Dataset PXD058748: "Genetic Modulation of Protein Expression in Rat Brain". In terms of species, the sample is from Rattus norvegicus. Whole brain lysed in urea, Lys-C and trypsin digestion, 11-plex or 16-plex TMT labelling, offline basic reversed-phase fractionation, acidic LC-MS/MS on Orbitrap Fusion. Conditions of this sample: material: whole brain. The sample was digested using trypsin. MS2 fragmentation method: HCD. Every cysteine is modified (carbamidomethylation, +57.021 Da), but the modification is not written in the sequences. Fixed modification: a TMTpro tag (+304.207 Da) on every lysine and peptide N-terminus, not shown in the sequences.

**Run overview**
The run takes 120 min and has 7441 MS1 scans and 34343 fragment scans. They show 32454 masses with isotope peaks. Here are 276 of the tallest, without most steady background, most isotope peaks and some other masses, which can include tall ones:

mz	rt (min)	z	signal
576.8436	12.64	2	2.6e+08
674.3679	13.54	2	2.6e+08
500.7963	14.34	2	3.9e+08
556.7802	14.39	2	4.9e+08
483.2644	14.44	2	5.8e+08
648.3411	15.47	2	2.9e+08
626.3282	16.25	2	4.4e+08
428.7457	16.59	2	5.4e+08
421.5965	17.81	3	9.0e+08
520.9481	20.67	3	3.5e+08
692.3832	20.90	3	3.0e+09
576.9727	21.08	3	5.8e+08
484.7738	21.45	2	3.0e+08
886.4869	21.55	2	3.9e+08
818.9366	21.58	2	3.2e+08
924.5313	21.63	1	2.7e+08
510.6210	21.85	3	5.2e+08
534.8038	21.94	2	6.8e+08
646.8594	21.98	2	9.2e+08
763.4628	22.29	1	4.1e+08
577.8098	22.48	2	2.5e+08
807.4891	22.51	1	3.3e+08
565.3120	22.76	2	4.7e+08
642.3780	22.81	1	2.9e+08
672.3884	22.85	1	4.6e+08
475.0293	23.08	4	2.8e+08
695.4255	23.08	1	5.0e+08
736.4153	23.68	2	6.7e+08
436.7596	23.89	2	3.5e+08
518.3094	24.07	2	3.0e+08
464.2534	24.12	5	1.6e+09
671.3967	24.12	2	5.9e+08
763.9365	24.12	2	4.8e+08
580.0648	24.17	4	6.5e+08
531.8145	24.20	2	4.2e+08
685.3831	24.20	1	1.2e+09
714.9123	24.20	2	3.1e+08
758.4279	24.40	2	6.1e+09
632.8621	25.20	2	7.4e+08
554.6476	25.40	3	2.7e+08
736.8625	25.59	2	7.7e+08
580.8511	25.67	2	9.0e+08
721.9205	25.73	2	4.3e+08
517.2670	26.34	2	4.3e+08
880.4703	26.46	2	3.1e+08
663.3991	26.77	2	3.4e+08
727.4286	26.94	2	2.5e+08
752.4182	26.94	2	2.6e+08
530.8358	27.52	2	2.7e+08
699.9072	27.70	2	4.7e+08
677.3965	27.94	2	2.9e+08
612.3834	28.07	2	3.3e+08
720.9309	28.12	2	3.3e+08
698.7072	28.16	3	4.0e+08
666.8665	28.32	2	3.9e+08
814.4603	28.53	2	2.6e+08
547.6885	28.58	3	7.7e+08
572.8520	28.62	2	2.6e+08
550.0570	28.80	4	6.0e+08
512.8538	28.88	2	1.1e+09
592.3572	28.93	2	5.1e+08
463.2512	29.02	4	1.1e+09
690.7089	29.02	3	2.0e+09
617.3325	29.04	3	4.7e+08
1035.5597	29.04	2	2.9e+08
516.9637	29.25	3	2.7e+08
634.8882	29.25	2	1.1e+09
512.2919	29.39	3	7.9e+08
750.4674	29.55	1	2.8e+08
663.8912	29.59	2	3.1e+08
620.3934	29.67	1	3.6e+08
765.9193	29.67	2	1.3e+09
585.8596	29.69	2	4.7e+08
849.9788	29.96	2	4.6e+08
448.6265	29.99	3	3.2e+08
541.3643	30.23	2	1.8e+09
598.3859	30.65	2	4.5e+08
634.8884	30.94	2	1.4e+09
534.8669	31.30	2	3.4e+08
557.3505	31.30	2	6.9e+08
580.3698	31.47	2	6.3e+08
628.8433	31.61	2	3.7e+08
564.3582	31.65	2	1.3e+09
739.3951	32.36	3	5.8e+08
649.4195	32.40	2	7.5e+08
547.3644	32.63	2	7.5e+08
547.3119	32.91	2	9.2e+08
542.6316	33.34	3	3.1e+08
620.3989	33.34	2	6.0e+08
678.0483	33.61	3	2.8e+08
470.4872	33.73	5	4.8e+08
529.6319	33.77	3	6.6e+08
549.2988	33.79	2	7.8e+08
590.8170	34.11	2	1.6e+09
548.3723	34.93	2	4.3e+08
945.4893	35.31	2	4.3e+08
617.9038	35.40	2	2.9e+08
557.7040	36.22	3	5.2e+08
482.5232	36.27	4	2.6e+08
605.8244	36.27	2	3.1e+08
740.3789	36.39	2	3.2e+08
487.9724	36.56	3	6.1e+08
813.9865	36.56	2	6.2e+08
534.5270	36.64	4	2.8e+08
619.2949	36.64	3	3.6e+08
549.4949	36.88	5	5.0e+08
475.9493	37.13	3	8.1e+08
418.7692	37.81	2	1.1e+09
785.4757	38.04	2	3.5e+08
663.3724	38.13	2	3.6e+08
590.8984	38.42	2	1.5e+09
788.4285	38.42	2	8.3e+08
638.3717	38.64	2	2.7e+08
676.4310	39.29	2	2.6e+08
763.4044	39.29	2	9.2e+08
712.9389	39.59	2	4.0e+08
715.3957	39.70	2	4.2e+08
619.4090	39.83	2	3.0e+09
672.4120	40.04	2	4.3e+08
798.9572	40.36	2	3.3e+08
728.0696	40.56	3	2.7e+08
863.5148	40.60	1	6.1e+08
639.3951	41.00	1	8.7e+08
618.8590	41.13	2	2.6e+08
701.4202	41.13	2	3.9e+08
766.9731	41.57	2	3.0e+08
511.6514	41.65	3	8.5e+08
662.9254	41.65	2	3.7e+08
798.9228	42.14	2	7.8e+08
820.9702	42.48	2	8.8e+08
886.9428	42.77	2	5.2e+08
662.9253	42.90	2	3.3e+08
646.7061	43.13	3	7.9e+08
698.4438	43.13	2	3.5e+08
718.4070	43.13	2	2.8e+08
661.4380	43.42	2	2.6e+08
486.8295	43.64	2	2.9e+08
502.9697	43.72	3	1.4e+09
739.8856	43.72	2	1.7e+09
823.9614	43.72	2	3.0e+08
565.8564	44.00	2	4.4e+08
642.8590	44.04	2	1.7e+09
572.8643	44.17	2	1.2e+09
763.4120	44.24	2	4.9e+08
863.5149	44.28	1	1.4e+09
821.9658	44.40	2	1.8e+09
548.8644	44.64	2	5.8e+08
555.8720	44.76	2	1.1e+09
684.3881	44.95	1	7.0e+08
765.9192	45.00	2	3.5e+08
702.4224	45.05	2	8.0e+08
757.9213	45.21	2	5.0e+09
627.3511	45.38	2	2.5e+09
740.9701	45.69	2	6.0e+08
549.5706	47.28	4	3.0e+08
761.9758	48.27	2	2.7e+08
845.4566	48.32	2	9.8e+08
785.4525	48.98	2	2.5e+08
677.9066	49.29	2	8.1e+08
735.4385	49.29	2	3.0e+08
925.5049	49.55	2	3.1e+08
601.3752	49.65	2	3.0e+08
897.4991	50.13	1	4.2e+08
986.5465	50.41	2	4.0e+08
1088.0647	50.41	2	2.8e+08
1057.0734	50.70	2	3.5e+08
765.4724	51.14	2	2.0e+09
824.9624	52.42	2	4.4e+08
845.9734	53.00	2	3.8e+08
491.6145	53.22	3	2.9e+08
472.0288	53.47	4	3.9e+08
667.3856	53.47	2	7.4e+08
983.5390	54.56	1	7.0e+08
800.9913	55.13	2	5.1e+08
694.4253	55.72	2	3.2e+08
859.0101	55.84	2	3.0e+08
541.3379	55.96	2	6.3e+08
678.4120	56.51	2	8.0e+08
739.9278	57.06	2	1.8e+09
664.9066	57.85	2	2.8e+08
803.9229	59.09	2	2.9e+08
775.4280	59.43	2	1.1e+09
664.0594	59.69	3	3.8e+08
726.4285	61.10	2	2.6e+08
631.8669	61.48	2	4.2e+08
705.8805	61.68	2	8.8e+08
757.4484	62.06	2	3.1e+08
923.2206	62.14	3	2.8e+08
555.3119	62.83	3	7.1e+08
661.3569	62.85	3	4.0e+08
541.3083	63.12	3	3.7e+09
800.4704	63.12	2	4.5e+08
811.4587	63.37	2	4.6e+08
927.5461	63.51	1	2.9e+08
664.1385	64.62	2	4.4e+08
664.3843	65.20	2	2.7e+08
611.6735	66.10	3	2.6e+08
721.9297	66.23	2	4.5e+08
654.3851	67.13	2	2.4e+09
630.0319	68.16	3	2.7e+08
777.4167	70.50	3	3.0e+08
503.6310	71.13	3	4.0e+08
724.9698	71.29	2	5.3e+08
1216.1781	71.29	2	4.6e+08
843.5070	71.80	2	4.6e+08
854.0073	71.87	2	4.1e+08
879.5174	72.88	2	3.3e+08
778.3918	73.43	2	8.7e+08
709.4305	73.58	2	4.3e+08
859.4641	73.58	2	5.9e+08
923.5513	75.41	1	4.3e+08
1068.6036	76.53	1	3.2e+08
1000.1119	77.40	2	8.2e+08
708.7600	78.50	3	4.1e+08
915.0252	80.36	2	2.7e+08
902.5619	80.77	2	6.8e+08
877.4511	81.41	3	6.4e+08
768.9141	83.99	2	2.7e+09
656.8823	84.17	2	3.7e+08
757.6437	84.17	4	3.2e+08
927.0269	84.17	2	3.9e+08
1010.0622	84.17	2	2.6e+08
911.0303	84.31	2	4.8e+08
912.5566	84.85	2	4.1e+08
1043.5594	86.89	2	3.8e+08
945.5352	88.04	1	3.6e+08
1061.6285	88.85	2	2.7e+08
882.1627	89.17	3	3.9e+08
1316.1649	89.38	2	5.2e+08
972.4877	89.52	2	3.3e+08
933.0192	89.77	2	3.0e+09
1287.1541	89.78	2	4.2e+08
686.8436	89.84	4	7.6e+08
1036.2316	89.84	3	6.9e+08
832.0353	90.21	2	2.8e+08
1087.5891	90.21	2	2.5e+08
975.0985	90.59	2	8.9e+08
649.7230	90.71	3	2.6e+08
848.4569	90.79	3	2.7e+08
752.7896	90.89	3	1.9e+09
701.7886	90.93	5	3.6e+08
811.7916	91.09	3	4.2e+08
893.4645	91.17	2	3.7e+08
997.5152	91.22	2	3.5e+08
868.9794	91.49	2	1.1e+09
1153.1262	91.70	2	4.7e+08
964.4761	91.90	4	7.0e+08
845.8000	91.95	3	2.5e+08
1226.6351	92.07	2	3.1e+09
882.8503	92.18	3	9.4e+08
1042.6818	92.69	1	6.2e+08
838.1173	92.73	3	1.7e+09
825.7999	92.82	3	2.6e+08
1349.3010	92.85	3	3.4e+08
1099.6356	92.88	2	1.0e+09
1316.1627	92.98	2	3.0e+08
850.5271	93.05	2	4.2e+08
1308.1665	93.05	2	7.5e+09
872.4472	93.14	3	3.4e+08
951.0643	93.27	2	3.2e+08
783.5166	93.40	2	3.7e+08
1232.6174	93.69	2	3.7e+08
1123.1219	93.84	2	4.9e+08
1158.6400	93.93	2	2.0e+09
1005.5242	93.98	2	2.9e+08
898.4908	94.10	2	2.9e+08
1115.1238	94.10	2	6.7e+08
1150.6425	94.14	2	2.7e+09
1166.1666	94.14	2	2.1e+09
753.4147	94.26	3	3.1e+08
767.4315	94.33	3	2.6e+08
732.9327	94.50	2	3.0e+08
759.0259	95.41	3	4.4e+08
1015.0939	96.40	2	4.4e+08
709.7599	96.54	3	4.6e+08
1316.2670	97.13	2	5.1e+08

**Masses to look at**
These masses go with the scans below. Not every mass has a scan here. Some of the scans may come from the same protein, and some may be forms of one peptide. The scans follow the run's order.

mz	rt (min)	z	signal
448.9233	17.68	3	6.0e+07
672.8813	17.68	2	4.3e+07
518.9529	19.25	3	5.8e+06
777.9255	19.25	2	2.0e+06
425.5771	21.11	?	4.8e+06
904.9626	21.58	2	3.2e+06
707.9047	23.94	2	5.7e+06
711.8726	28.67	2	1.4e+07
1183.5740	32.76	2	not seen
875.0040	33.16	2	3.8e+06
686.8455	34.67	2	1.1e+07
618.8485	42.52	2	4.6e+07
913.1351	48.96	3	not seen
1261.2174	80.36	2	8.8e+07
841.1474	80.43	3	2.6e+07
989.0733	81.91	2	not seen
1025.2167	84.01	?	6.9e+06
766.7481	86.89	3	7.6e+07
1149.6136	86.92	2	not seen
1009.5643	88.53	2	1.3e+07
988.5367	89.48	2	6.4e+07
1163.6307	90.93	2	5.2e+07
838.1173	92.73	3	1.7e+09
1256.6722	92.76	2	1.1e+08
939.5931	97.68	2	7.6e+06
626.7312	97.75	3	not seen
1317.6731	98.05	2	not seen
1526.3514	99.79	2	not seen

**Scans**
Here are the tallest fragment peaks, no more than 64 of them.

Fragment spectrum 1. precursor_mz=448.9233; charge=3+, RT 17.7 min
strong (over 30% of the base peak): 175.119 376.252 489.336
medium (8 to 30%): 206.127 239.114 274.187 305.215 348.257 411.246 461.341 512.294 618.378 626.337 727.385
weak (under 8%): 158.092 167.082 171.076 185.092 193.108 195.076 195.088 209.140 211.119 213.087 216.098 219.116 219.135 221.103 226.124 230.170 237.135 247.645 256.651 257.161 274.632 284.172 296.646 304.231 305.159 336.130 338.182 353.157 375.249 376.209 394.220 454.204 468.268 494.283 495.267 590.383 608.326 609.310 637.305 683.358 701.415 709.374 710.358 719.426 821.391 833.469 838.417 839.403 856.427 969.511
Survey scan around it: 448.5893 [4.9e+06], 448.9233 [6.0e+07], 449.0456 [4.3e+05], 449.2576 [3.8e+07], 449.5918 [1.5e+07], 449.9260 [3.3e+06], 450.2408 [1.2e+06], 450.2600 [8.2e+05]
Call: ALETNTHVR (confident)
Source protein: Tropomodulin-2 (Tmod2, P70566)
Explained peaks: {"y1-NH3": 158.092, "y1": 175.119, "y3^2": 206.127, "int(HV-CO)": 209.140, "int(TH-CO)": 211.119, "int(TN)": 216.098, "int(TH-H2O)": 221.103, "int(HV)": 237.135, "int(TH)": 239.114, "y4-H2O^2": 247.645, "y4^2": 256.651, "y2-NH3": 257.161, "y2": 274.187, "y5-NH3^2": 305.159, "cleaved tag": 305.215, "int(THV)": 338.182, "a1": 348.257, "int(NTH)": 353.157, "b1": 376.252, "y3-NH3": 394.220, "y3": 411.246, "int(TNTH)": 454.204, "a2": 461.341, "b2": 489.336, "y4-H2O": 494.283, "y4-NH3": 495.267, "y4": 512.294, "a3": 590.383, "y5-H2O": 608.326, "y5-NH3": 609.310, "b3": 618.378, "y5": 626.337, "b4-H2O": 701.415, "y6-H2O": 709.374, "y6-NH3": 710.358, "b4": 719.426, "y6": 727.385, "b5": 833.469, "y7-H2O": 838.417, "y7-NH3": 839.403, "y7": 856.427, "y8": 969.511}

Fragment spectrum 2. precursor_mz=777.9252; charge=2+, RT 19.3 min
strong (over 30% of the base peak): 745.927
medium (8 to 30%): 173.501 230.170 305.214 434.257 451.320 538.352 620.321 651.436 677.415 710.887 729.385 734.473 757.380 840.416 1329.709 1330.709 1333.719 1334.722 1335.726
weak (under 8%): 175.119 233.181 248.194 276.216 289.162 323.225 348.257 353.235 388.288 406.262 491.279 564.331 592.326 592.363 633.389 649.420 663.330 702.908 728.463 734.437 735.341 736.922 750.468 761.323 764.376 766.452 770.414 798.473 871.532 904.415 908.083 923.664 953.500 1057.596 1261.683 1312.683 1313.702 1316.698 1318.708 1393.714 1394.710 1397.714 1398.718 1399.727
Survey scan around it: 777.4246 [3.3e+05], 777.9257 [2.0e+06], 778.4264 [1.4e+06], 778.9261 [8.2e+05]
Call: EGEHM(+15.99)LSK (confident)
Source protein: Synaptojanin-1 (Synj1, Q62910)
Explained peaks: {"cleaved tag": 305.214, "a1": 406.262, "b1": 434.257, "y1": 451.320, "b2": 491.279, "y2": 538.352, "a3": 592.326, "b3": 620.321, "y3": 651.436, "a4": 729.385, "y4-CH4SO": 734.473, "p-CH4SO^2": 745.927, "b4": 757.380, "y4": 798.473, "b5-CH4SO": 840.416, "y5-CH4SO": 871.532, "b5": 904.415, "b6-CH4SO": 953.500, "y7-CH4SO": 1057.596}

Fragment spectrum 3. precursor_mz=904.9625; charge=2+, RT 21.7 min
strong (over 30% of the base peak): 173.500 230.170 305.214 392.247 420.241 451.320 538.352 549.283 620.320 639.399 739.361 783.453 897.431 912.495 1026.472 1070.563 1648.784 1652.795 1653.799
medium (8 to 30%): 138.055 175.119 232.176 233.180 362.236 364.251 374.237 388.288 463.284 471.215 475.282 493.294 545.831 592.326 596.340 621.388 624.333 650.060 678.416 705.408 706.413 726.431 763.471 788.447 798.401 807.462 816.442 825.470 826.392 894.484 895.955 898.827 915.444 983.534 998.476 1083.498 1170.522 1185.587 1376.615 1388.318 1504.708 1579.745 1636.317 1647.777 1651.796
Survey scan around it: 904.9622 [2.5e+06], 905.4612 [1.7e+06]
Call: STMDSAEGSTSK (confident)
Source protein: Coiled coil domain containing 88A (Ccdc88a, A0ABK0LW68)
Explained peaks: {"cleaved tag": 305.214, "a1": 364.251, "b1": 392.247, "y1": 451.320, "b2-H2O": 475.282, "b2": 493.294, "y2": 538.352, "a3": 596.340, "y3-H2O": 621.388, "b3": 624.333, "y3": 639.399, "y4": 726.431, "b4": 739.361, "y5": 783.453, "a5": 798.401, "b5": 826.392, "y6-H2O": 894.484, "p-H2O^2": 895.955, "b6": 897.431, "y6": 912.495, "y7": 983.534, "a7": 998.476, "b7": 1026.472, "y8": 1070.563, "b8": 1083.498, "b9": 1170.522, "y9": 1185.587}

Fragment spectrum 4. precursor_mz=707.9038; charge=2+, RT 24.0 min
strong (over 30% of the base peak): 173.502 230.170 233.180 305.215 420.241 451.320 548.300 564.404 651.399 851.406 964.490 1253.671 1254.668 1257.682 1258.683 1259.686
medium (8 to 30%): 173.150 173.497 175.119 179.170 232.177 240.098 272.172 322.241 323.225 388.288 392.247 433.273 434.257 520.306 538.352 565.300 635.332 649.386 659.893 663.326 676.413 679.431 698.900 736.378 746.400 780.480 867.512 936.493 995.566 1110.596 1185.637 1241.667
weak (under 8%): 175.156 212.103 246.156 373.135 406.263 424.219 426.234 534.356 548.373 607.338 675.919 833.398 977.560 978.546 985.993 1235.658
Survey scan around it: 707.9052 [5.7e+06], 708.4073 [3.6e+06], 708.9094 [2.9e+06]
Call: DQSTDLK (confident)
Source protein: Golgin B1 (Golgb1, G3V6A8)
Explained peaks: {"cleaved tag": 305.215, "a1": 392.247, "b1": 420.241, "y5^2": 434.257, "y1": 451.320, "a2": 520.306, "b2": 548.300, "y2": 564.404, "a3": 607.338, "b3": 635.332, "y3": 679.431, "p-H2O^2": 698.900, "b4": 736.378, "y4": 780.480, "b5-H2O": 833.398, "b5": 851.406, "y5": 867.512, "a6": 936.493, "b6": 964.490, "y6-H2O": 977.560, "y6-NH3": 978.546, "y6": 995.566}

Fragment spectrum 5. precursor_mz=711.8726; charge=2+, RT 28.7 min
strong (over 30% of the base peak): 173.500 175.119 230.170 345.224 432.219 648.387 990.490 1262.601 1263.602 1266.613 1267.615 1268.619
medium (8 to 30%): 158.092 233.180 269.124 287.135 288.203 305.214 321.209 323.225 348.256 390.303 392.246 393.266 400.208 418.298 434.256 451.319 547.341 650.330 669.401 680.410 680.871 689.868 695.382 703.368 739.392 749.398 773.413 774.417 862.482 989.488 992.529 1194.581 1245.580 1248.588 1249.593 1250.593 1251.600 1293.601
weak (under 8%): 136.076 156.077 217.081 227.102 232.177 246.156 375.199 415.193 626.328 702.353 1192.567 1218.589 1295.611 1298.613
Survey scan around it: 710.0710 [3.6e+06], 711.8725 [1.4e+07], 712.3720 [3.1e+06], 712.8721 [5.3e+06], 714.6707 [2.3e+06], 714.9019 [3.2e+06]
Call: ESEVLEGAER (confident)
Source protein: Golgin B1 (Golgb1, G3V6A8)
Explained peaks: {"y1-NH3": 158.092, "y1": 175.119, "y2-NH3": 287.135, "cleaved tag": 305.214, "y3": 375.199, "y4-NH3": 415.193, "y4": 432.219, "b1": 434.256, "b3": 650.330, "b4": 749.398, "y7": 773.413, "b5": 862.482, "y9": 989.488}

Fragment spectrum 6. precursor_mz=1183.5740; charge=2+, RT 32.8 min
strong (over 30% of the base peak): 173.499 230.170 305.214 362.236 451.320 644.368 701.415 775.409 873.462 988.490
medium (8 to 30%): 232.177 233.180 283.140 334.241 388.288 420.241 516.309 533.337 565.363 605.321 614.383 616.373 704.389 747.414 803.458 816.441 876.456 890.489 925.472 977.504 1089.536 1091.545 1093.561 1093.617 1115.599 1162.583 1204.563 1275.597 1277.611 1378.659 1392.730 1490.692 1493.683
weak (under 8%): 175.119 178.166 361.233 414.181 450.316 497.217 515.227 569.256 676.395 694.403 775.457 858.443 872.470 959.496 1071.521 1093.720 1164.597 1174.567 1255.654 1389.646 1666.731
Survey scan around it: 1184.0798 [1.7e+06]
Call: GPGQMTTNADTDGDSYK (confident)
Source protein: Beta-adducin (Add2, Q05764)
Explained peaks: {"int(PGQ)": 283.140, "cleaved tag": 305.214, "a1": 334.241, "b1": 362.236, "int(PGQM)": 414.181, "y1": 451.320, "int(PGQMT)": 515.227, "b3": 516.309, "y2": 614.383, "a4": 616.373, "b4": 644.368, "y3": 701.415, "a5": 747.414, "b5": 775.409, "y4": 816.441, "b6-H2O": 858.443, "y5": 873.462, "b6": 876.456, "b7-H2O": 959.496, "b7": 977.504, "y6": 988.490, "y7-H2O": 1071.521, "y7": 1089.536, "b8": 1091.545, "b9": 1162.583, "p-H2O^2": 1174.567, "y8": 1204.563, "y9": 1275.597, "b10": 1277.611, "b11": 1378.659, "y10": 1389.646, "y11": 1490.692, "b12": 1493.683}

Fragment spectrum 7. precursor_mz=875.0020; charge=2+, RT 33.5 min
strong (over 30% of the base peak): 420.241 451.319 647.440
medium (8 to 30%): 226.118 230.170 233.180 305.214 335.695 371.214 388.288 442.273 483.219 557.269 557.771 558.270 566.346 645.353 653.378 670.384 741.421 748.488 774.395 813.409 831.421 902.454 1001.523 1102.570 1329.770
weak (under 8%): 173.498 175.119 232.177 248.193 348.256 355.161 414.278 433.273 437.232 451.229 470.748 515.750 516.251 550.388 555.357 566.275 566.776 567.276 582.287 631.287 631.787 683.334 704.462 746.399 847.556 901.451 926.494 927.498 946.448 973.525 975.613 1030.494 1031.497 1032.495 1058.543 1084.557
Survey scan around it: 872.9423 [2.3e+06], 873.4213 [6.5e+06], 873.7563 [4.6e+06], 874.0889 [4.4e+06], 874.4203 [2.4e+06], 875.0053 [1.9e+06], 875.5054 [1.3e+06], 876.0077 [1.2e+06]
Call: DPQEQVTPVK (confident)
Source protein: Inositol 1,4,5-trisphosphate-gated calcium channel ITPR1 (Itpr1, P29994)
Explained peaks: {"int(PQ)": 226.118, "cleaved tag": 305.214, "int(PQE)": 355.161, "b1": 420.241, "y1": 451.319, "int(PQEQ)": 483.219, "y2": 550.388, "int(PQEQV)": 582.287, "b3": 645.353, "y3": 647.440, "int(PQEQVT)": 683.334, "a4": 746.399, "y4": 748.488, "b4": 774.395, "y5": 847.556, "b5": 902.454, "a6": 973.525, "y6": 975.613, "b6": 1001.523, "b7-H2O": 1084.557, "b7": 1102.570, "y9": 1329.770}
Likely interfering peptide: HLDACETM(+15.99)GNATAICSDK (3+, m/z 873.42): b2 555.357, y2 566.346, y3 653.378, b3 670.384, b4 741.421, y4 813.409, b5 901.451, y5 926.494, b6 1030.494

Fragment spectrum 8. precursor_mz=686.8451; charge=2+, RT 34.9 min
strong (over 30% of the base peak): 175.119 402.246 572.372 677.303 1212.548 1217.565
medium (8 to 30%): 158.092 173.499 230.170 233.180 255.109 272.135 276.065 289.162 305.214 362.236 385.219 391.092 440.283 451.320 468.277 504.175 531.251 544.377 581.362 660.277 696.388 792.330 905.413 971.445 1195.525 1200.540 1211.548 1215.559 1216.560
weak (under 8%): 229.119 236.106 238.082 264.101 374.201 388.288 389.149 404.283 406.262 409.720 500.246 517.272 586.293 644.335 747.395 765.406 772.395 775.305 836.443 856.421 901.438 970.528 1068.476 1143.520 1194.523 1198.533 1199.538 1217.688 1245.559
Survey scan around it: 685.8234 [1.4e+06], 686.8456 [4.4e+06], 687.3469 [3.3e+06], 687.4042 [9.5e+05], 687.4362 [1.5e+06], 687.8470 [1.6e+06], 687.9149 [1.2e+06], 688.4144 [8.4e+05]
Call: YIDCDLNR (confident)
Source protein: Aspartoacylase (Aspa, Q9R1T5)
Explained peaks: {"y1-NH3": 158.092, "y1": 175.119, "int(ID)": 229.119, "y2-NH3": 272.135, "int(DC)": 276.065, "y2": 289.162, "cleaved tag": 305.214, "y3-NH3": 385.219, "int(IDC)": 389.149, "int(DCD)": 391.092, "y3": 402.246, "a1": 440.283, "b1": 468.277, "y4-NH3": 500.246, "int(IDCD)": 504.175, "y4": 517.272, "b2": 581.362, "y5-NH3": 660.277, "y5": 677.303, "b3": 696.388, "y6-NH3": 775.305, "y6": 792.330, "b4": 856.421, "y7": 905.413, "b5": 971.445}

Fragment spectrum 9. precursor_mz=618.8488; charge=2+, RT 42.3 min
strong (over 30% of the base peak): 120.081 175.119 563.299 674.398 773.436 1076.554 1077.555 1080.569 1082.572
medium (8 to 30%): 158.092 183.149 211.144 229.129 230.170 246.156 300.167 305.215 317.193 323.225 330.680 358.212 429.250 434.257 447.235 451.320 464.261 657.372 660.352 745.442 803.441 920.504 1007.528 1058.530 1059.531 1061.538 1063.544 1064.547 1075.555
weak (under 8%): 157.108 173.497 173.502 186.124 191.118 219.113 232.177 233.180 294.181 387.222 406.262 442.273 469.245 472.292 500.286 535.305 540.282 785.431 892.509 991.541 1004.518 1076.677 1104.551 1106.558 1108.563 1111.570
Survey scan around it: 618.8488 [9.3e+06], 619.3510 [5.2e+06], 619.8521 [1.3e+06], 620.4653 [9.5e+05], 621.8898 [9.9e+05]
Call: EEPLFAAR (confident)
Source protein: Inositol 1,4,5-trisphosphate-gated calcium channel ITPR1 (Itpr1, P29994)
Explained peaks: {"F immonium": 120.081, "y1-H2O": 157.108, "y1-NH3": 158.092, "y1": 175.119, "int(PL-CO)": 183.149, "int(FA-CO)": 191.118, "int(PL)": 211.144, "int(FA)": 219.113, "y2-NH3": 229.129, "y2": 246.156, "y3-NH3": 300.167, "cleaved tag": 305.215, "y3": 317.193, "int(PLF)": 358.212, "a1": 406.262, "int(PLFA)": 429.250, "b1": 434.257, "y4-NH3": 447.235, "y4": 464.261, "int(PLFAA)": 500.286, "a2": 535.305, "b2": 563.299, "y6-NH3": 657.372, "b3": 660.352, "y6": 674.398, "a4": 745.442, "b4": 773.436, "y7-H2O": 785.431, "y7": 803.441, "a5": 892.509, "b5": 920.504, "b6": 991.541}

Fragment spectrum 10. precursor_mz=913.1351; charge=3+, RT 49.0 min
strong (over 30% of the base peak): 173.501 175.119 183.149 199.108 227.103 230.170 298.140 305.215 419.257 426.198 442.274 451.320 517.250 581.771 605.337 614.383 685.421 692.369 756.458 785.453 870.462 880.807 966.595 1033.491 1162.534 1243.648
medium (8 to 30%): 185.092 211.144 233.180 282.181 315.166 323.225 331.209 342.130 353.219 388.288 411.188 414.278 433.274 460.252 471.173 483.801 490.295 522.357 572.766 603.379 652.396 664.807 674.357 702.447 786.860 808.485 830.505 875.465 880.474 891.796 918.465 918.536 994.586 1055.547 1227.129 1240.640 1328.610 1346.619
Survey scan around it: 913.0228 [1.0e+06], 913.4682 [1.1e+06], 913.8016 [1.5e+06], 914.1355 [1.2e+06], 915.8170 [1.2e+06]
Call: HYSPEDEPSPEAQPIAAYK (confident)
Source protein: AP2-associated protein kinase 1 (Aak1, A0A8I6A6D5)
Explained peaks: {"int(PI-CO)": 183.149, "int(SP)": 185.092, "int(PE-CO)": 199.108, "int(PI)": 211.144, "int(PE)": 227.103, "int(PIA)": 282.181, "int(PEA)": 298.140, "cleaved tag": 305.215, "int(PED)": 342.130, "int(PIAA)": 353.219, "int(EPSP)": 411.188, "a1": 414.278, "int(PEAQ)": 426.198, "b1": 442.274, "y1": 451.320, "int(PEDE)": 471.173, "y6^2": 483.801, "b6^2": 517.250, "b7-H2O^2": 572.766, "b7^2": 581.771, "b2": 605.337, "y2": 614.383, "b9-H2O^2": 664.807, "b3-H2O": 674.357, "y3": 685.421, "b3": 692.369, "y4": 756.458, "b11^2": 786.860, "b5": 918.465, "y6": 966.595, "b6": 1033.491, "b7": 1162.534, "b9-H2O": 1328.610, "b9": 1346.619}

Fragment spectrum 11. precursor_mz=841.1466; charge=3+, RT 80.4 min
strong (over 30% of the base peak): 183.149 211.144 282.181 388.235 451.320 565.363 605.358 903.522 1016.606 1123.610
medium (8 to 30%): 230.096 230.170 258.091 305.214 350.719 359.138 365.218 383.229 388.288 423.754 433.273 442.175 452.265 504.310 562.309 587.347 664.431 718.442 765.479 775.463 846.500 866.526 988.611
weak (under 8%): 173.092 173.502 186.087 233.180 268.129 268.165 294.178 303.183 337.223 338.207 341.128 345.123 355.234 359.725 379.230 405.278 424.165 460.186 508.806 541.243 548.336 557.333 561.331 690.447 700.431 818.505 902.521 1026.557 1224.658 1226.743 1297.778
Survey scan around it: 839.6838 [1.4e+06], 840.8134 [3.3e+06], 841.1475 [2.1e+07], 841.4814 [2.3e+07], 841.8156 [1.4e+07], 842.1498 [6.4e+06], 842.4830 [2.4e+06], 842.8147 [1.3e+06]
Call: QATLGAGLPIATPCTTVNK (confident)
Source protein: Acetyl-CoA acetyltransferase, mitochondrial (Acat1, P17764)
Explained peaks: {"int(AT)": 173.092, "int(LP-CO)": 183.149, "int(GAG)": 186.087, "int(LP)": 211.144, "int(PC-CO)": 230.096, "int(PC)": 258.091, "int(GLP)": 268.165, "int(PIA)": 282.181, "cleaved tag": 305.214, "int(TPC-H2O)": 341.128, "int(TPC)": 359.138, "int(PIAT)": 383.229, "a1": 405.278, "b1": 433.273, "y1": 451.320, "int(TPCT)": 460.186, "b2": 504.310, "y2-NH3": 548.336, "y7^2": 562.309, "y2": 565.363, "b3-H2O": 587.347, "b3": 605.358, "y3": 664.431, "a4": 690.447, "b4-H2O": 700.431, "b4": 718.442, "y4": 765.479, "b5": 775.463, "a6": 818.505, "b6": 846.500, "y5": 866.526, "b7": 903.522, "a8": 988.611, "b8": 1016.606, "y6": 1026.557, "y7": 1123.610, "y8": 1224.658, "b10": 1226.743, "b11": 1297.778}

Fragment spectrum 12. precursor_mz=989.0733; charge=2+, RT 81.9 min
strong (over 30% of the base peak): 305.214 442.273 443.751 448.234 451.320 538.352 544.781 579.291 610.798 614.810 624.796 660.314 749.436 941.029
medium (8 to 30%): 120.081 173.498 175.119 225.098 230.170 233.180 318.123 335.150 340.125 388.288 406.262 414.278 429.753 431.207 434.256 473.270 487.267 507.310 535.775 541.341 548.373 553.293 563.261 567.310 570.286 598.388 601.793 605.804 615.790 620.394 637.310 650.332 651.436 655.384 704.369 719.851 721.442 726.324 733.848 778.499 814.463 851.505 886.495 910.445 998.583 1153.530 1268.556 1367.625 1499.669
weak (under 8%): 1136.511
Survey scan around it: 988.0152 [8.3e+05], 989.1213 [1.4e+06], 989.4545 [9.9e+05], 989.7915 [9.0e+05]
Call: HVNPVQALSEFK (probable)
Source protein: Catenin alpha-1 (Ctnna1, Q5U302)
Explained peaks: {"F immonium": 120.081, "cleaved tag": 305.214, "a1": 414.278, "b1": 442.273, "y1": 451.320, "b2": 541.341, "y2": 598.388, "b3": 655.384, "y4": 814.463, "b5": 851.505, "y6": 998.583}

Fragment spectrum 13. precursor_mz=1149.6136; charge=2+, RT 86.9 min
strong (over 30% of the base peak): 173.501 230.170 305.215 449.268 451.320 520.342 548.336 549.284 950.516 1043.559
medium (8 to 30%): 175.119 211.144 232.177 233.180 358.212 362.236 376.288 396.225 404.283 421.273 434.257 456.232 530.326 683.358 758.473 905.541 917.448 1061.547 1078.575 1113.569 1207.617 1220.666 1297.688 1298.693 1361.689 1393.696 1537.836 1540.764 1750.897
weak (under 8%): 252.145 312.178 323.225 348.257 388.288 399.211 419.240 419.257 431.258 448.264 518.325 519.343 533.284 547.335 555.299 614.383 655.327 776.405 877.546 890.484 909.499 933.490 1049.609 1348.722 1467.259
Call: GSVPLFWEQPGLQVGSHR (confident)
Source protein: Synaptojanin-1 (Synj1, Q62910)
Explained peaks: {"y1": 175.119, "int(PL)": 211.144, "cleaved tag": 305.215, "y2": 312.178, "int(PLF)": 358.212, "b1": 362.236, "int(QPGL)": 396.225, "y3": 399.211, "a2": 421.273, "b2-H2O": 431.258, "b2": 449.268, "y4": 456.232, "a3": 520.342, "b3-H2O": 530.326, "b3": 548.336, "y5": 555.299, "y6": 683.358, "b5": 758.473, "a6": 877.546, "b6": 905.541, "y9-NH3": 933.490, "y9": 950.516, "y10-NH3": 1061.547, "y10": 1078.575, "y11": 1207.617, "b8": 1220.666, "b9": 1348.722, "y12": 1393.696, "y13": 1540.764, "y15": 1750.897}

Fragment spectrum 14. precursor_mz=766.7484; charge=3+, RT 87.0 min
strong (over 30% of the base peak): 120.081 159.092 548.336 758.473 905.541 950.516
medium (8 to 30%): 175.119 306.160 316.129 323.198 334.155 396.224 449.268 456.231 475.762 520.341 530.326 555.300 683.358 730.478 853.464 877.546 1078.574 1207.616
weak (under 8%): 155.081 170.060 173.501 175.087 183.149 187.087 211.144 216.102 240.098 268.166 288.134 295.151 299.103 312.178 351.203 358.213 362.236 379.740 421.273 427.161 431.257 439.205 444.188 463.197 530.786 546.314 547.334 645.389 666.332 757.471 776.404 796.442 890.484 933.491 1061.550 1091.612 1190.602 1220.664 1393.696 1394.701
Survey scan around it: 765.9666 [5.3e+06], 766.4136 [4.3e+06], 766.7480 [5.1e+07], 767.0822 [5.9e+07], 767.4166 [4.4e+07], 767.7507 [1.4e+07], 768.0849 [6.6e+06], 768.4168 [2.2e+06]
The same neutral mass as scan 13, in a different charge state and at about the same time. The peaks in common include scan 13's y2, y4, y5, y6, y9, y10, y11 and y12.
Call: GSVPLFWEQPGLQVGSHR (confident)
Source protein: Synaptojanin-1 (Synj1, Q62910)
Explained peaks: {"F immonium": 120.081, "int(PG)": 155.081, "W immonium": 159.092, "y1": 175.119, "int(PL-CO)": 183.149, "int(PL)": 211.144, "int(PGL)": 268.166, "int(WE-CO)": 288.134, "y2-NH3": 295.151, "int(FW-CO)": 306.160, "y2": 312.178, "int(WE)": 316.129, "int(FW)": 334.155, "int(PLF)": 358.213, "b1": 362.236, "int(QPGL)": 396.224, "a2": 421.273, "b2-H2O": 431.257, "y4-NH3": 439.205, "int(WEQ)": 444.188, "b2": 449.268, "y4": 456.231, "int(FWE)": 463.197, "y9^2": 475.762, "a3": 520.341, "b3-H2O": 530.326, "y10-H2O^2": 530.786, "b3": 548.336, "y5": 555.300, "b4": 645.389, "y6-NH3": 666.332, "y6": 683.358, "a5": 730.478, "b5": 758.473, "y7": 796.442, "y8": 853.464, "a6": 877.546, "b6": 905.541, "y9-NH3": 933.491, "y9": 950.516, "y10-NH3": 1061.550, "y10": 1078.574, "b7": 1091.612, "y11": 1207.616, "b8": 1220.664, "y12": 1393.696, "y12 M+1": 1394.701}

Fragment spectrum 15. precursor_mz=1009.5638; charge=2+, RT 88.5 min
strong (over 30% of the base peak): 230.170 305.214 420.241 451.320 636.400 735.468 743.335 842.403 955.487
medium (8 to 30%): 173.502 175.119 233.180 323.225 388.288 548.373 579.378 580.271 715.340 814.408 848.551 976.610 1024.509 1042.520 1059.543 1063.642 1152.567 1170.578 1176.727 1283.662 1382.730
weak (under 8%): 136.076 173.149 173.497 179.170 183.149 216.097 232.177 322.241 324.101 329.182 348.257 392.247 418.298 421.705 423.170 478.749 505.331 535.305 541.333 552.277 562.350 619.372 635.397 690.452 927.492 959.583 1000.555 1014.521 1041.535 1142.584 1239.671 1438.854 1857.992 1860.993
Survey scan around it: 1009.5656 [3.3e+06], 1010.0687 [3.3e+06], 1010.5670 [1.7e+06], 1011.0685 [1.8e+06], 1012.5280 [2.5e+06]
Call: DCYVLSQLVGQK (confident)
Source protein: Arsenite methyltransferase (As3mt, Q8VHT6)
Explained peaks: {"Y immonium": 136.076, "int(SQ)": 216.097, "cleaved tag": 305.214, "int(CY)": 324.101, "int(LSQ)": 329.182, "a1": 392.247, "b1": 420.241, "int(CYV)": 423.170, "y1": 451.320, "a2": 552.277, "y2-NH3": 562.350, "y2": 579.378, "b2": 580.271, "y3-NH3": 619.372, "y3": 636.400, "a3": 715.340, "y4": 735.468, "b3": 743.335, "a4": 814.408, "b4": 842.403, "y5": 848.551, "a5": 927.492, "b5": 955.487, "y6-NH3": 959.583, "y6": 976.610, "p-H2O^2": 1000.555, "a6": 1014.521, "b6-H2O": 1024.509, "b6": 1042.520, "y7": 1063.642, "a7": 1142.584, "b7-H2O": 1152.567, "b7": 1170.578, "y8": 1176.727, "b8": 1283.662, "b9": 1382.730, "y10": 1438.854}

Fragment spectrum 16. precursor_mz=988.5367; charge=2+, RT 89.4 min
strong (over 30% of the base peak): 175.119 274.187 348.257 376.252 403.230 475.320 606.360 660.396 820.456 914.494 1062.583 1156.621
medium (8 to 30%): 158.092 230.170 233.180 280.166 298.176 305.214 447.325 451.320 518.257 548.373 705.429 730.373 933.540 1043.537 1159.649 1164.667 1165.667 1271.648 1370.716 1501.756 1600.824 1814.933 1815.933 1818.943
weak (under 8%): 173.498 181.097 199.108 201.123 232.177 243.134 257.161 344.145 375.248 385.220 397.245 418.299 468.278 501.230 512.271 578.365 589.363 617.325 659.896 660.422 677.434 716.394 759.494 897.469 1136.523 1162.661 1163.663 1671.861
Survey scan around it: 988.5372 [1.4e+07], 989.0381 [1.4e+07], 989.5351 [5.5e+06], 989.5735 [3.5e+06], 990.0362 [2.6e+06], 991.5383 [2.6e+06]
Call: AVMVDLEPTVVDEVR (confident)
Source protein: Tubulin alpha-8 chain (Tuba8, Q6AY56)
Explained peaks: {"y1-NH3": 158.092, "y1": 175.119, "int(PT-H2O)": 181.097, "int(PT)": 199.108, "int(TV)": 201.123, "int(LE)": 243.134, "y2-NH3": 257.161, "y2": 274.187, "int(PTV-H2O)": 280.166, "int(PTV)": 298.176, "cleaved tag": 305.214, "int(VDE)": 344.145, "a1": 348.257, "b1": 376.252, "y3-H2O": 385.220, "int(PTVV)": 397.245, "y3": 403.230, "a2": 447.325, "b2": 475.320, "y4-NH3": 501.230, "int(PTVVD)": 512.271, "y4": 518.257, "a3": 578.365, "b3": 606.360, "y5": 617.325, "a4": 677.434, "b4": 705.429, "y6": 716.394, "b5": 820.456, "y8-NH3": 897.469, "y8": 914.494, "b6": 933.540, "y9": 1043.537, "b7": 1062.583, "y10": 1156.621, "y11": 1271.648, "y12": 1370.716, "y13": 1501.756, "y14": 1600.824}

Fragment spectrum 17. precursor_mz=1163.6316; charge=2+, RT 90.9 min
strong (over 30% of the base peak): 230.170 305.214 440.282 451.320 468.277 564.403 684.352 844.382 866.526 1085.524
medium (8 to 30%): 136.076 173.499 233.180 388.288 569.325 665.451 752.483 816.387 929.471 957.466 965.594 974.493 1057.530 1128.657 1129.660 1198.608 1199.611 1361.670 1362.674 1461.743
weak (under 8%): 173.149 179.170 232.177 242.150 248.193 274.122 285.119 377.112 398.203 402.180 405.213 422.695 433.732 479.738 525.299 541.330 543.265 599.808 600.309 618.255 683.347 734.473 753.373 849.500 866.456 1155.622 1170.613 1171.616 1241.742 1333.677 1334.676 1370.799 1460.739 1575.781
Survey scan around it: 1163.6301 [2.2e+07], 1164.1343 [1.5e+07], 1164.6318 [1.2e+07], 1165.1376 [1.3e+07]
Call: YTDCLQLYVNSTLK (confident)
Source protein: Isoform RTN1-S of Reticulon-1 (Rtn1, Q64548-2) (or a close relative)
Explained peaks: {"Y immonium": 136.076, "int(LQ)": 242.150, "int(CL)": 274.122, "cleaved tag": 305.214, "int(TDC)": 377.112, "int(CLQ)": 402.180, "int(QLY)": 405.213, "a1": 440.282, "y1": 451.320, "b1": 468.277, "a2": 541.330, "y2": 564.403, "b2": 569.325, "y3": 665.451, "b3": 684.352, "y4-H2O": 734.473, "y4": 752.483, "a4": 816.387, "b4": 844.382, "y5-NH3": 849.500, "y5": 866.526, "a5": 929.471, "b5": 957.466, "y6": 965.594, "a6": 1057.530, "b6": 1085.524, "y7": 1128.657, "y7 M+1": 1129.660, "a7": 1170.613, "a7 M+1": 1171.616, "b7": 1198.608, "b7 M+1": 1199.611, "y8": 1241.742, "a8": 1333.677, "a8 M+1": 1334.676, "b8": 1361.670, "b9": 1460.739}

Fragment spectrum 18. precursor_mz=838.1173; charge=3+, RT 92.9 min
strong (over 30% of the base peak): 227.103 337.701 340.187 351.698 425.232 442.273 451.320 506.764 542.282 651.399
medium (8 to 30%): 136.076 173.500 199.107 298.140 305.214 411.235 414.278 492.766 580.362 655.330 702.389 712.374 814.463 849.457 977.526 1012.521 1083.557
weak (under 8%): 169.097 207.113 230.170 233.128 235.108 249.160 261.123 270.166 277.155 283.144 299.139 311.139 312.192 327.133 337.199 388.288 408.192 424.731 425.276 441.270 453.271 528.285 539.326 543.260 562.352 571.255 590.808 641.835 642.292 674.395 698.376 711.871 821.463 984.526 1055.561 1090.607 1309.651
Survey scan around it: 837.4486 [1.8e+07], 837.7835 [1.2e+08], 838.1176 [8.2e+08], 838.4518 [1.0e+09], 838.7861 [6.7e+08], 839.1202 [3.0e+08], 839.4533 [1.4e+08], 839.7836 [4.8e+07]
Call: HPYFYAPELLYYAEK (confident)
Source protein: Albumin (Alb, P02770)
Explained peaks: {"Y immonium": 136.076, "int(AP)": 169.097, "int(PE-CO)": 199.107, "int(YA-CO)": 207.113, "int(PE)": 227.103, "int(PY-CO)": 233.128, "int(YA)": 235.108, "int(LY-CO)": 249.160, "int(PY)": 261.123, "b2^2": 270.166, "int(LY)": 277.155, "int(YF-CO)": 283.144, "int(APE)": 298.140, "int(YY-CO)": 299.139, "cleaved tag": 305.214, "int(YF)": 311.139, "int(YY)": 327.133, "int(PEL)": 340.187, "b3^2": 351.698, "int(PYF)": 408.192, "a1": 414.278, "b4^2": 425.232, "b1": 442.273, "y1": 451.320, "int(PELL)": 453.271, "b5^2": 506.764, "b2": 539.326, "b6^2": 542.282, "y2-H2O": 562.352, "int(PYFY)": 571.255, "y2": 580.362, "b7^2": 590.808, "int(PYFYA)": 642.292, "y3": 651.399, "b8^2": 655.330, "a3": 674.395, "b3": 702.389, "b9^2": 711.871, "b9^2 M+1": 712.374, "y4": 814.463, "a4": 821.463, "b4": 849.457, "y5": 977.526, "a5": 984.526, "b5": 1012.521, "a6": 1055.561, "b6": 1083.557, "y6": 1090.607, "b8": 1309.651}

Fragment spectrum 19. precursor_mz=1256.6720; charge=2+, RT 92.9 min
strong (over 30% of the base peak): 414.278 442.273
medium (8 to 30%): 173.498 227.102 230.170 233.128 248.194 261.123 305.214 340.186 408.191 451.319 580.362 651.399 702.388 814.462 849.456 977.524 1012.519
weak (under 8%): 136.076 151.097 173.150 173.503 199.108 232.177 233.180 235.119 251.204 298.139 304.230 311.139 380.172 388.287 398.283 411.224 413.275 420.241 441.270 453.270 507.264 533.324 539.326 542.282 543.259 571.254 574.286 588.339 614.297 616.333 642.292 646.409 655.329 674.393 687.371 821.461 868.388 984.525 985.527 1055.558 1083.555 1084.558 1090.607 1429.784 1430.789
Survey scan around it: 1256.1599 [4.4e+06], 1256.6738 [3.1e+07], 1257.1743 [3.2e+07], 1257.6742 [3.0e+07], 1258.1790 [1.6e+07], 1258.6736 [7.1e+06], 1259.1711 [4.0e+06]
The same neutral mass as scan 18, in a different charge state and at about the same time. Shared peaks include that scan's b6, b8^2, y1, y2, y3, y4, y5 and y6.
Call: HPYFYAPELLYYAEK (confident)
Source protein: Albumin (Alb, P02770)
Explained peaks: {"Y immonium": 136.076, "int(PE-CO)": 199.108, "int(PE)": 227.102, "int(PY-CO)": 233.128, "int(PY)": 261.123, "int(APE)": 298.139, "cleaved tag": 305.214, "int(YF)": 311.139, "int(PEL)": 340.186, "int(PYF)": 408.191, "int(APEL)": 411.224, "a1": 414.278, "b1": 442.273, "y1": 451.319, "int(PELL)": 453.270, "b2": 539.326, "int(PYFY)": 571.254, "y2": 580.362, "int(PELLY)": 616.333, "int(PYFYA)": 642.292, "y3": 651.399, "b8^2": 655.329, "a3": 674.393, "b3": 702.388, "y4": 814.462, "a4": 821.461, "b4": 849.456, "y5": 977.524, "a5": 984.525, "a5 M+1": 985.527, "b5": 1012.519, "a6": 1055.558, "b6": 1083.555, "b6 M+1": 1084.558, "y6": 1090.607, "y9": 1429.784, "y9 M+1": 1430.789}

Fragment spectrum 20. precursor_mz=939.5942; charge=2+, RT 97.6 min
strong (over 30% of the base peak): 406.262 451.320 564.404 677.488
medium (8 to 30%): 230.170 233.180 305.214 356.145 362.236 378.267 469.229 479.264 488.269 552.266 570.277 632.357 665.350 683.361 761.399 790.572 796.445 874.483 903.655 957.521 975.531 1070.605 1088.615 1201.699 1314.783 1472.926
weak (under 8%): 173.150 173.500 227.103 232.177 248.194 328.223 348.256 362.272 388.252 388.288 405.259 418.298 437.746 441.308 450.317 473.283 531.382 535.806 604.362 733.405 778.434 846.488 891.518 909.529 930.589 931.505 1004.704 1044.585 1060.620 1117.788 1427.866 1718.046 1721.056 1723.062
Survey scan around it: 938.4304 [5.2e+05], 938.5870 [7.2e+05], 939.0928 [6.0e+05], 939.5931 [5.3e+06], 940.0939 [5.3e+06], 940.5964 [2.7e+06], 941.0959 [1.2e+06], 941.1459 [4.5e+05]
Call: TPEELTLLLIK (confident)
Source protein: Pleckstrin homology domain containing A5 (Plekha5, E9PTG5)
Explained peaks: {"int(PE)": 227.103, "cleaved tag": 305.214, "int(LTL)": 328.223, "int(PEE)": 356.145, "a1": 378.267, "b1": 406.262, "int(LTLL)": 441.308, "y1": 451.320, "int(PEEL)": 469.229, "y2": 564.404, "int(PEELT)": 570.277, "a3": 604.362, "b3": 632.357, "y3": 677.488, "int(PEELTL)": 683.361, "a4": 733.405, "b4": 761.399, "y4": 790.572, "a5": 846.488, "b5": 874.483, "y5": 903.655, "p-H2O^2": 930.589, "b6-H2O": 957.521, "b6": 975.531, "y6": 1004.704, "a7": 1060.620, "b7-H2O": 1070.605, "b7": 1088.615, "y7": 1117.788, "b8": 1201.699, "b9": 1314.783, "b10": 1427.866, "y10": 1472.926}

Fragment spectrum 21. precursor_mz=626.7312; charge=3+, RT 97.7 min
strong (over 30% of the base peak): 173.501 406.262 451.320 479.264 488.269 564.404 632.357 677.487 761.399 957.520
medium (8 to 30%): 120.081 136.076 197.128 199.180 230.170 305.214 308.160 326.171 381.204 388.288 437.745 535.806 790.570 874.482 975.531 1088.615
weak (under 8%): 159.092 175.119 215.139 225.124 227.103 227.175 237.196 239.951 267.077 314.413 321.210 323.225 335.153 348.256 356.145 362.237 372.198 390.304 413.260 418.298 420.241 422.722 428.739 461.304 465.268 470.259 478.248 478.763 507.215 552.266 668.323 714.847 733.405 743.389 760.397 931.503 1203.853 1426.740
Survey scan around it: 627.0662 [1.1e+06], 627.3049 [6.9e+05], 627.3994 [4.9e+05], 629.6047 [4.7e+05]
The same neutral mass as scan 20, in a different charge state and at about the same time. Shared peaks include that scan's b4, b5, b6, b7, y1, y2, y3 and y4.
Call: TPEELTLLLIK (confident)
Source protein: Pleckstrin homology domain containing A5 (Plekha5, E9PTG5)
Explained peaks: {"int(LT-H2O)": 197.128, "int(LL-CO)": 199.180, "int(LT)": 215.139, "int(PE)": 227.103, "int(LL)": 227.175, "cleaved tag": 305.214, "int(PEE)": 356.145, "b1": 406.262, "y1": 451.320, "y2": 564.404, "b3": 632.357, "y3": 677.487, "a4": 733.405, "b4-H2O": 743.389, "b4": 761.399, "y4": 790.570, "b5": 874.482, "b6-H2O": 957.520, "b6": 975.531, "b7": 1088.615}

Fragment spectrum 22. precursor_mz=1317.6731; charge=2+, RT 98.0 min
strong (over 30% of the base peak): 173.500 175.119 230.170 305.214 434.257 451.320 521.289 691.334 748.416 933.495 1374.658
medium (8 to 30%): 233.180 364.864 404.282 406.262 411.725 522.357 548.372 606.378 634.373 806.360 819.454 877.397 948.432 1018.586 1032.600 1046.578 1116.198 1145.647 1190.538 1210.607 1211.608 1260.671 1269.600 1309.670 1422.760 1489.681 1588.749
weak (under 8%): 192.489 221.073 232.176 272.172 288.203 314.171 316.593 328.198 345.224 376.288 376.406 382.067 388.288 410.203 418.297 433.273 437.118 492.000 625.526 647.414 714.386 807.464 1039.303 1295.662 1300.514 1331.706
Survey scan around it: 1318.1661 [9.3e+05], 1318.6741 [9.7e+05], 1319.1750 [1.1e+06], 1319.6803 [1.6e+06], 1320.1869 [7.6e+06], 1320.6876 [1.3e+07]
Call: ESLNANIVDAINQAADCWGIR (probable)
Source protein: Stomatin-like protein 2, mitochondrial (Stoml2, Q4FZT0)
Explained peaks: {"y1": 175.119, "y2": 288.203, "cleaved tag": 305.214, "y3-NH3": 328.198, "y3": 345.224, "a1": 406.262, "b1": 434.257, "b2": 521.289, "a3": 606.378, "b3": 634.373, "y5": 691.334, "b4": 748.416, "y6": 806.360, "b5": 819.454, "y7": 877.397, "b6": 933.495, "y8": 948.432, "a7": 1018.586, "b7": 1046.578, "b8": 1145.647, "y10": 1190.538, "b9": 1260.671, "b10": 1331.706, "y12": 1374.658, "y13": 1489.681, "y14": 1588.749}

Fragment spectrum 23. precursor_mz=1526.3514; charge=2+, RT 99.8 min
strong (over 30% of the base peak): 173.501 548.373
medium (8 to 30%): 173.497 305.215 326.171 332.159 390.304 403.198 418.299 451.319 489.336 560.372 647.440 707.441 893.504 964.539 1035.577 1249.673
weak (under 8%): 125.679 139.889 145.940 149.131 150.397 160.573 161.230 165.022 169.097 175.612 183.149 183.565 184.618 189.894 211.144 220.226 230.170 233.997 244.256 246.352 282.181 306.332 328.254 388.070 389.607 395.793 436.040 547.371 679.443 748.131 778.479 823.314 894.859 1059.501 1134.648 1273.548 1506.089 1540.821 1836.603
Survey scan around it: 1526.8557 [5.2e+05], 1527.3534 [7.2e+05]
Call: IAAFADAAVDPIDFPLAPAYAVPK (confident)
Source protein: Acetyl-CoA acetyltransferase, mitochondrial (Acat1, P17764)
Explained peaks: {"int(AP)": 169.097, "int(PI-CO)": 183.149, "int(PI)": 211.144, "int(PLA)": 282.181, "cleaved tag": 305.215, "int(DPI)": 326.171, "int(PAY)": 332.159, "a1": 390.304, "int(APAY)": 403.198, "b1": 418.299, "y1": 451.319, "b2": 489.336, "y2": 548.373, "b3": 560.372, "y3": 647.440, "a4": 679.443, "b4": 707.441, "b5": 778.479, "b6": 893.504, "b7": 964.539, "b8": 1035.577, "b9": 1134.648, "b10": 1249.673}

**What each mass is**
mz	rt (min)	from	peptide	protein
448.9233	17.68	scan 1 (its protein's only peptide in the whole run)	ALETNTHVR	Tmod2 (rests on one peptide)
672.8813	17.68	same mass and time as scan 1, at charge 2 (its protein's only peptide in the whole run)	ALETNTHVR	Tmod2 (rests on one peptide)
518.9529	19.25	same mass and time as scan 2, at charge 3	EGEHM(+15.99)LSK	Synj1
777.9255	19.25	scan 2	EGEHM(+15.99)LSK	Synj1
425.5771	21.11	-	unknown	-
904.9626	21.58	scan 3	STMDSAEGSTSK	Ccdc88a
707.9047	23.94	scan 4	DQSTDLK	Golgb1
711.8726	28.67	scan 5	ESEVLEGAER	Golgb1
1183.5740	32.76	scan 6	GPGQMTTNADTDGDSYK	Add2
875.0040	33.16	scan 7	DPQEQVTPVK	Itpr1
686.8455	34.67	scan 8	YIDCDLNR	Aspa
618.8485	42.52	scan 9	EEPLFAAR	Itpr1
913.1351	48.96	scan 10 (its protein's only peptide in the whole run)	HYSPEDEPSPEAQPIAAYK	Aak1 (rests on one peptide)
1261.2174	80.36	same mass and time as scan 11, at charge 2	QATLGAGLPIATPCTTVNK	Acat1
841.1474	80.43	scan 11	QATLGAGLPIATPCTTVNK	Acat1
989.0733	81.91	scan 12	HVNPVQALSEFK	Ctnna1
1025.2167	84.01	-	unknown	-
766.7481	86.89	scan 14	GSVPLFWEQPGLQVGSHR	Synj1
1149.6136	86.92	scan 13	GSVPLFWEQPGLQVGSHR	Synj1
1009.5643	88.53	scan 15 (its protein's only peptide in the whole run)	DCYVLSQLVGQK	As3mt (rests on one peptide)
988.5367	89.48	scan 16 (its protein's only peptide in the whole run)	AVMVDLEPTVVDEVR	Tuba8 (rests on one peptide)
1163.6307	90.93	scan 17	YTDCLQLYVNSTLK	Rtn1 (or a close relative)
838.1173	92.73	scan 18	HPYFYAPELLYYAEK	Alb
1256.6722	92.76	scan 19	HPYFYAPELLYYAEK	Alb
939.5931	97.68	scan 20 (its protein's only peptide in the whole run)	TPEELTLLLIK	Plekha5 (rests on one peptide)
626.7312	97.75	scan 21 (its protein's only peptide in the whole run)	TPEELTLLLIK	Plekha5 (rests on one peptide)
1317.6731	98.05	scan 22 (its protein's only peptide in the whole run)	ESLNANIVDAINQAADCWGIR	Stoml2 (rests on one peptide)
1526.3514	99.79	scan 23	IAAFADAAVDPIDFPLAPAYAVPK	Acat1

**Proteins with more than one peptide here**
- Scans 2, 13 and 14: 2 peptides of Synaptojanin-1 (Synj1, Q62910). These scans cover residues 251-268 and 306-313 of its 1574 residues.
- Scans 4 and 5: 2 peptides of Golgin B1 (Golgb1, G3V6A8). These scans cover residues 836-845 and 2296-2302 of its 3228 residues.
- Scans 7 and 9: 2 peptides of Inositol 1,4,5-trisphosphate-gated calcium channel ITPR1 (Itpr1, P29994). These scans cover residues 793-802 and 2559-2566 of its 2750 residues.
- Scans 11 and 23: 2 peptides of Acetyl-CoA acetyltransferase, mitochondrial (Acat1, P17764). These scans cover residues 103-121 and 309-332 of its 424 residues.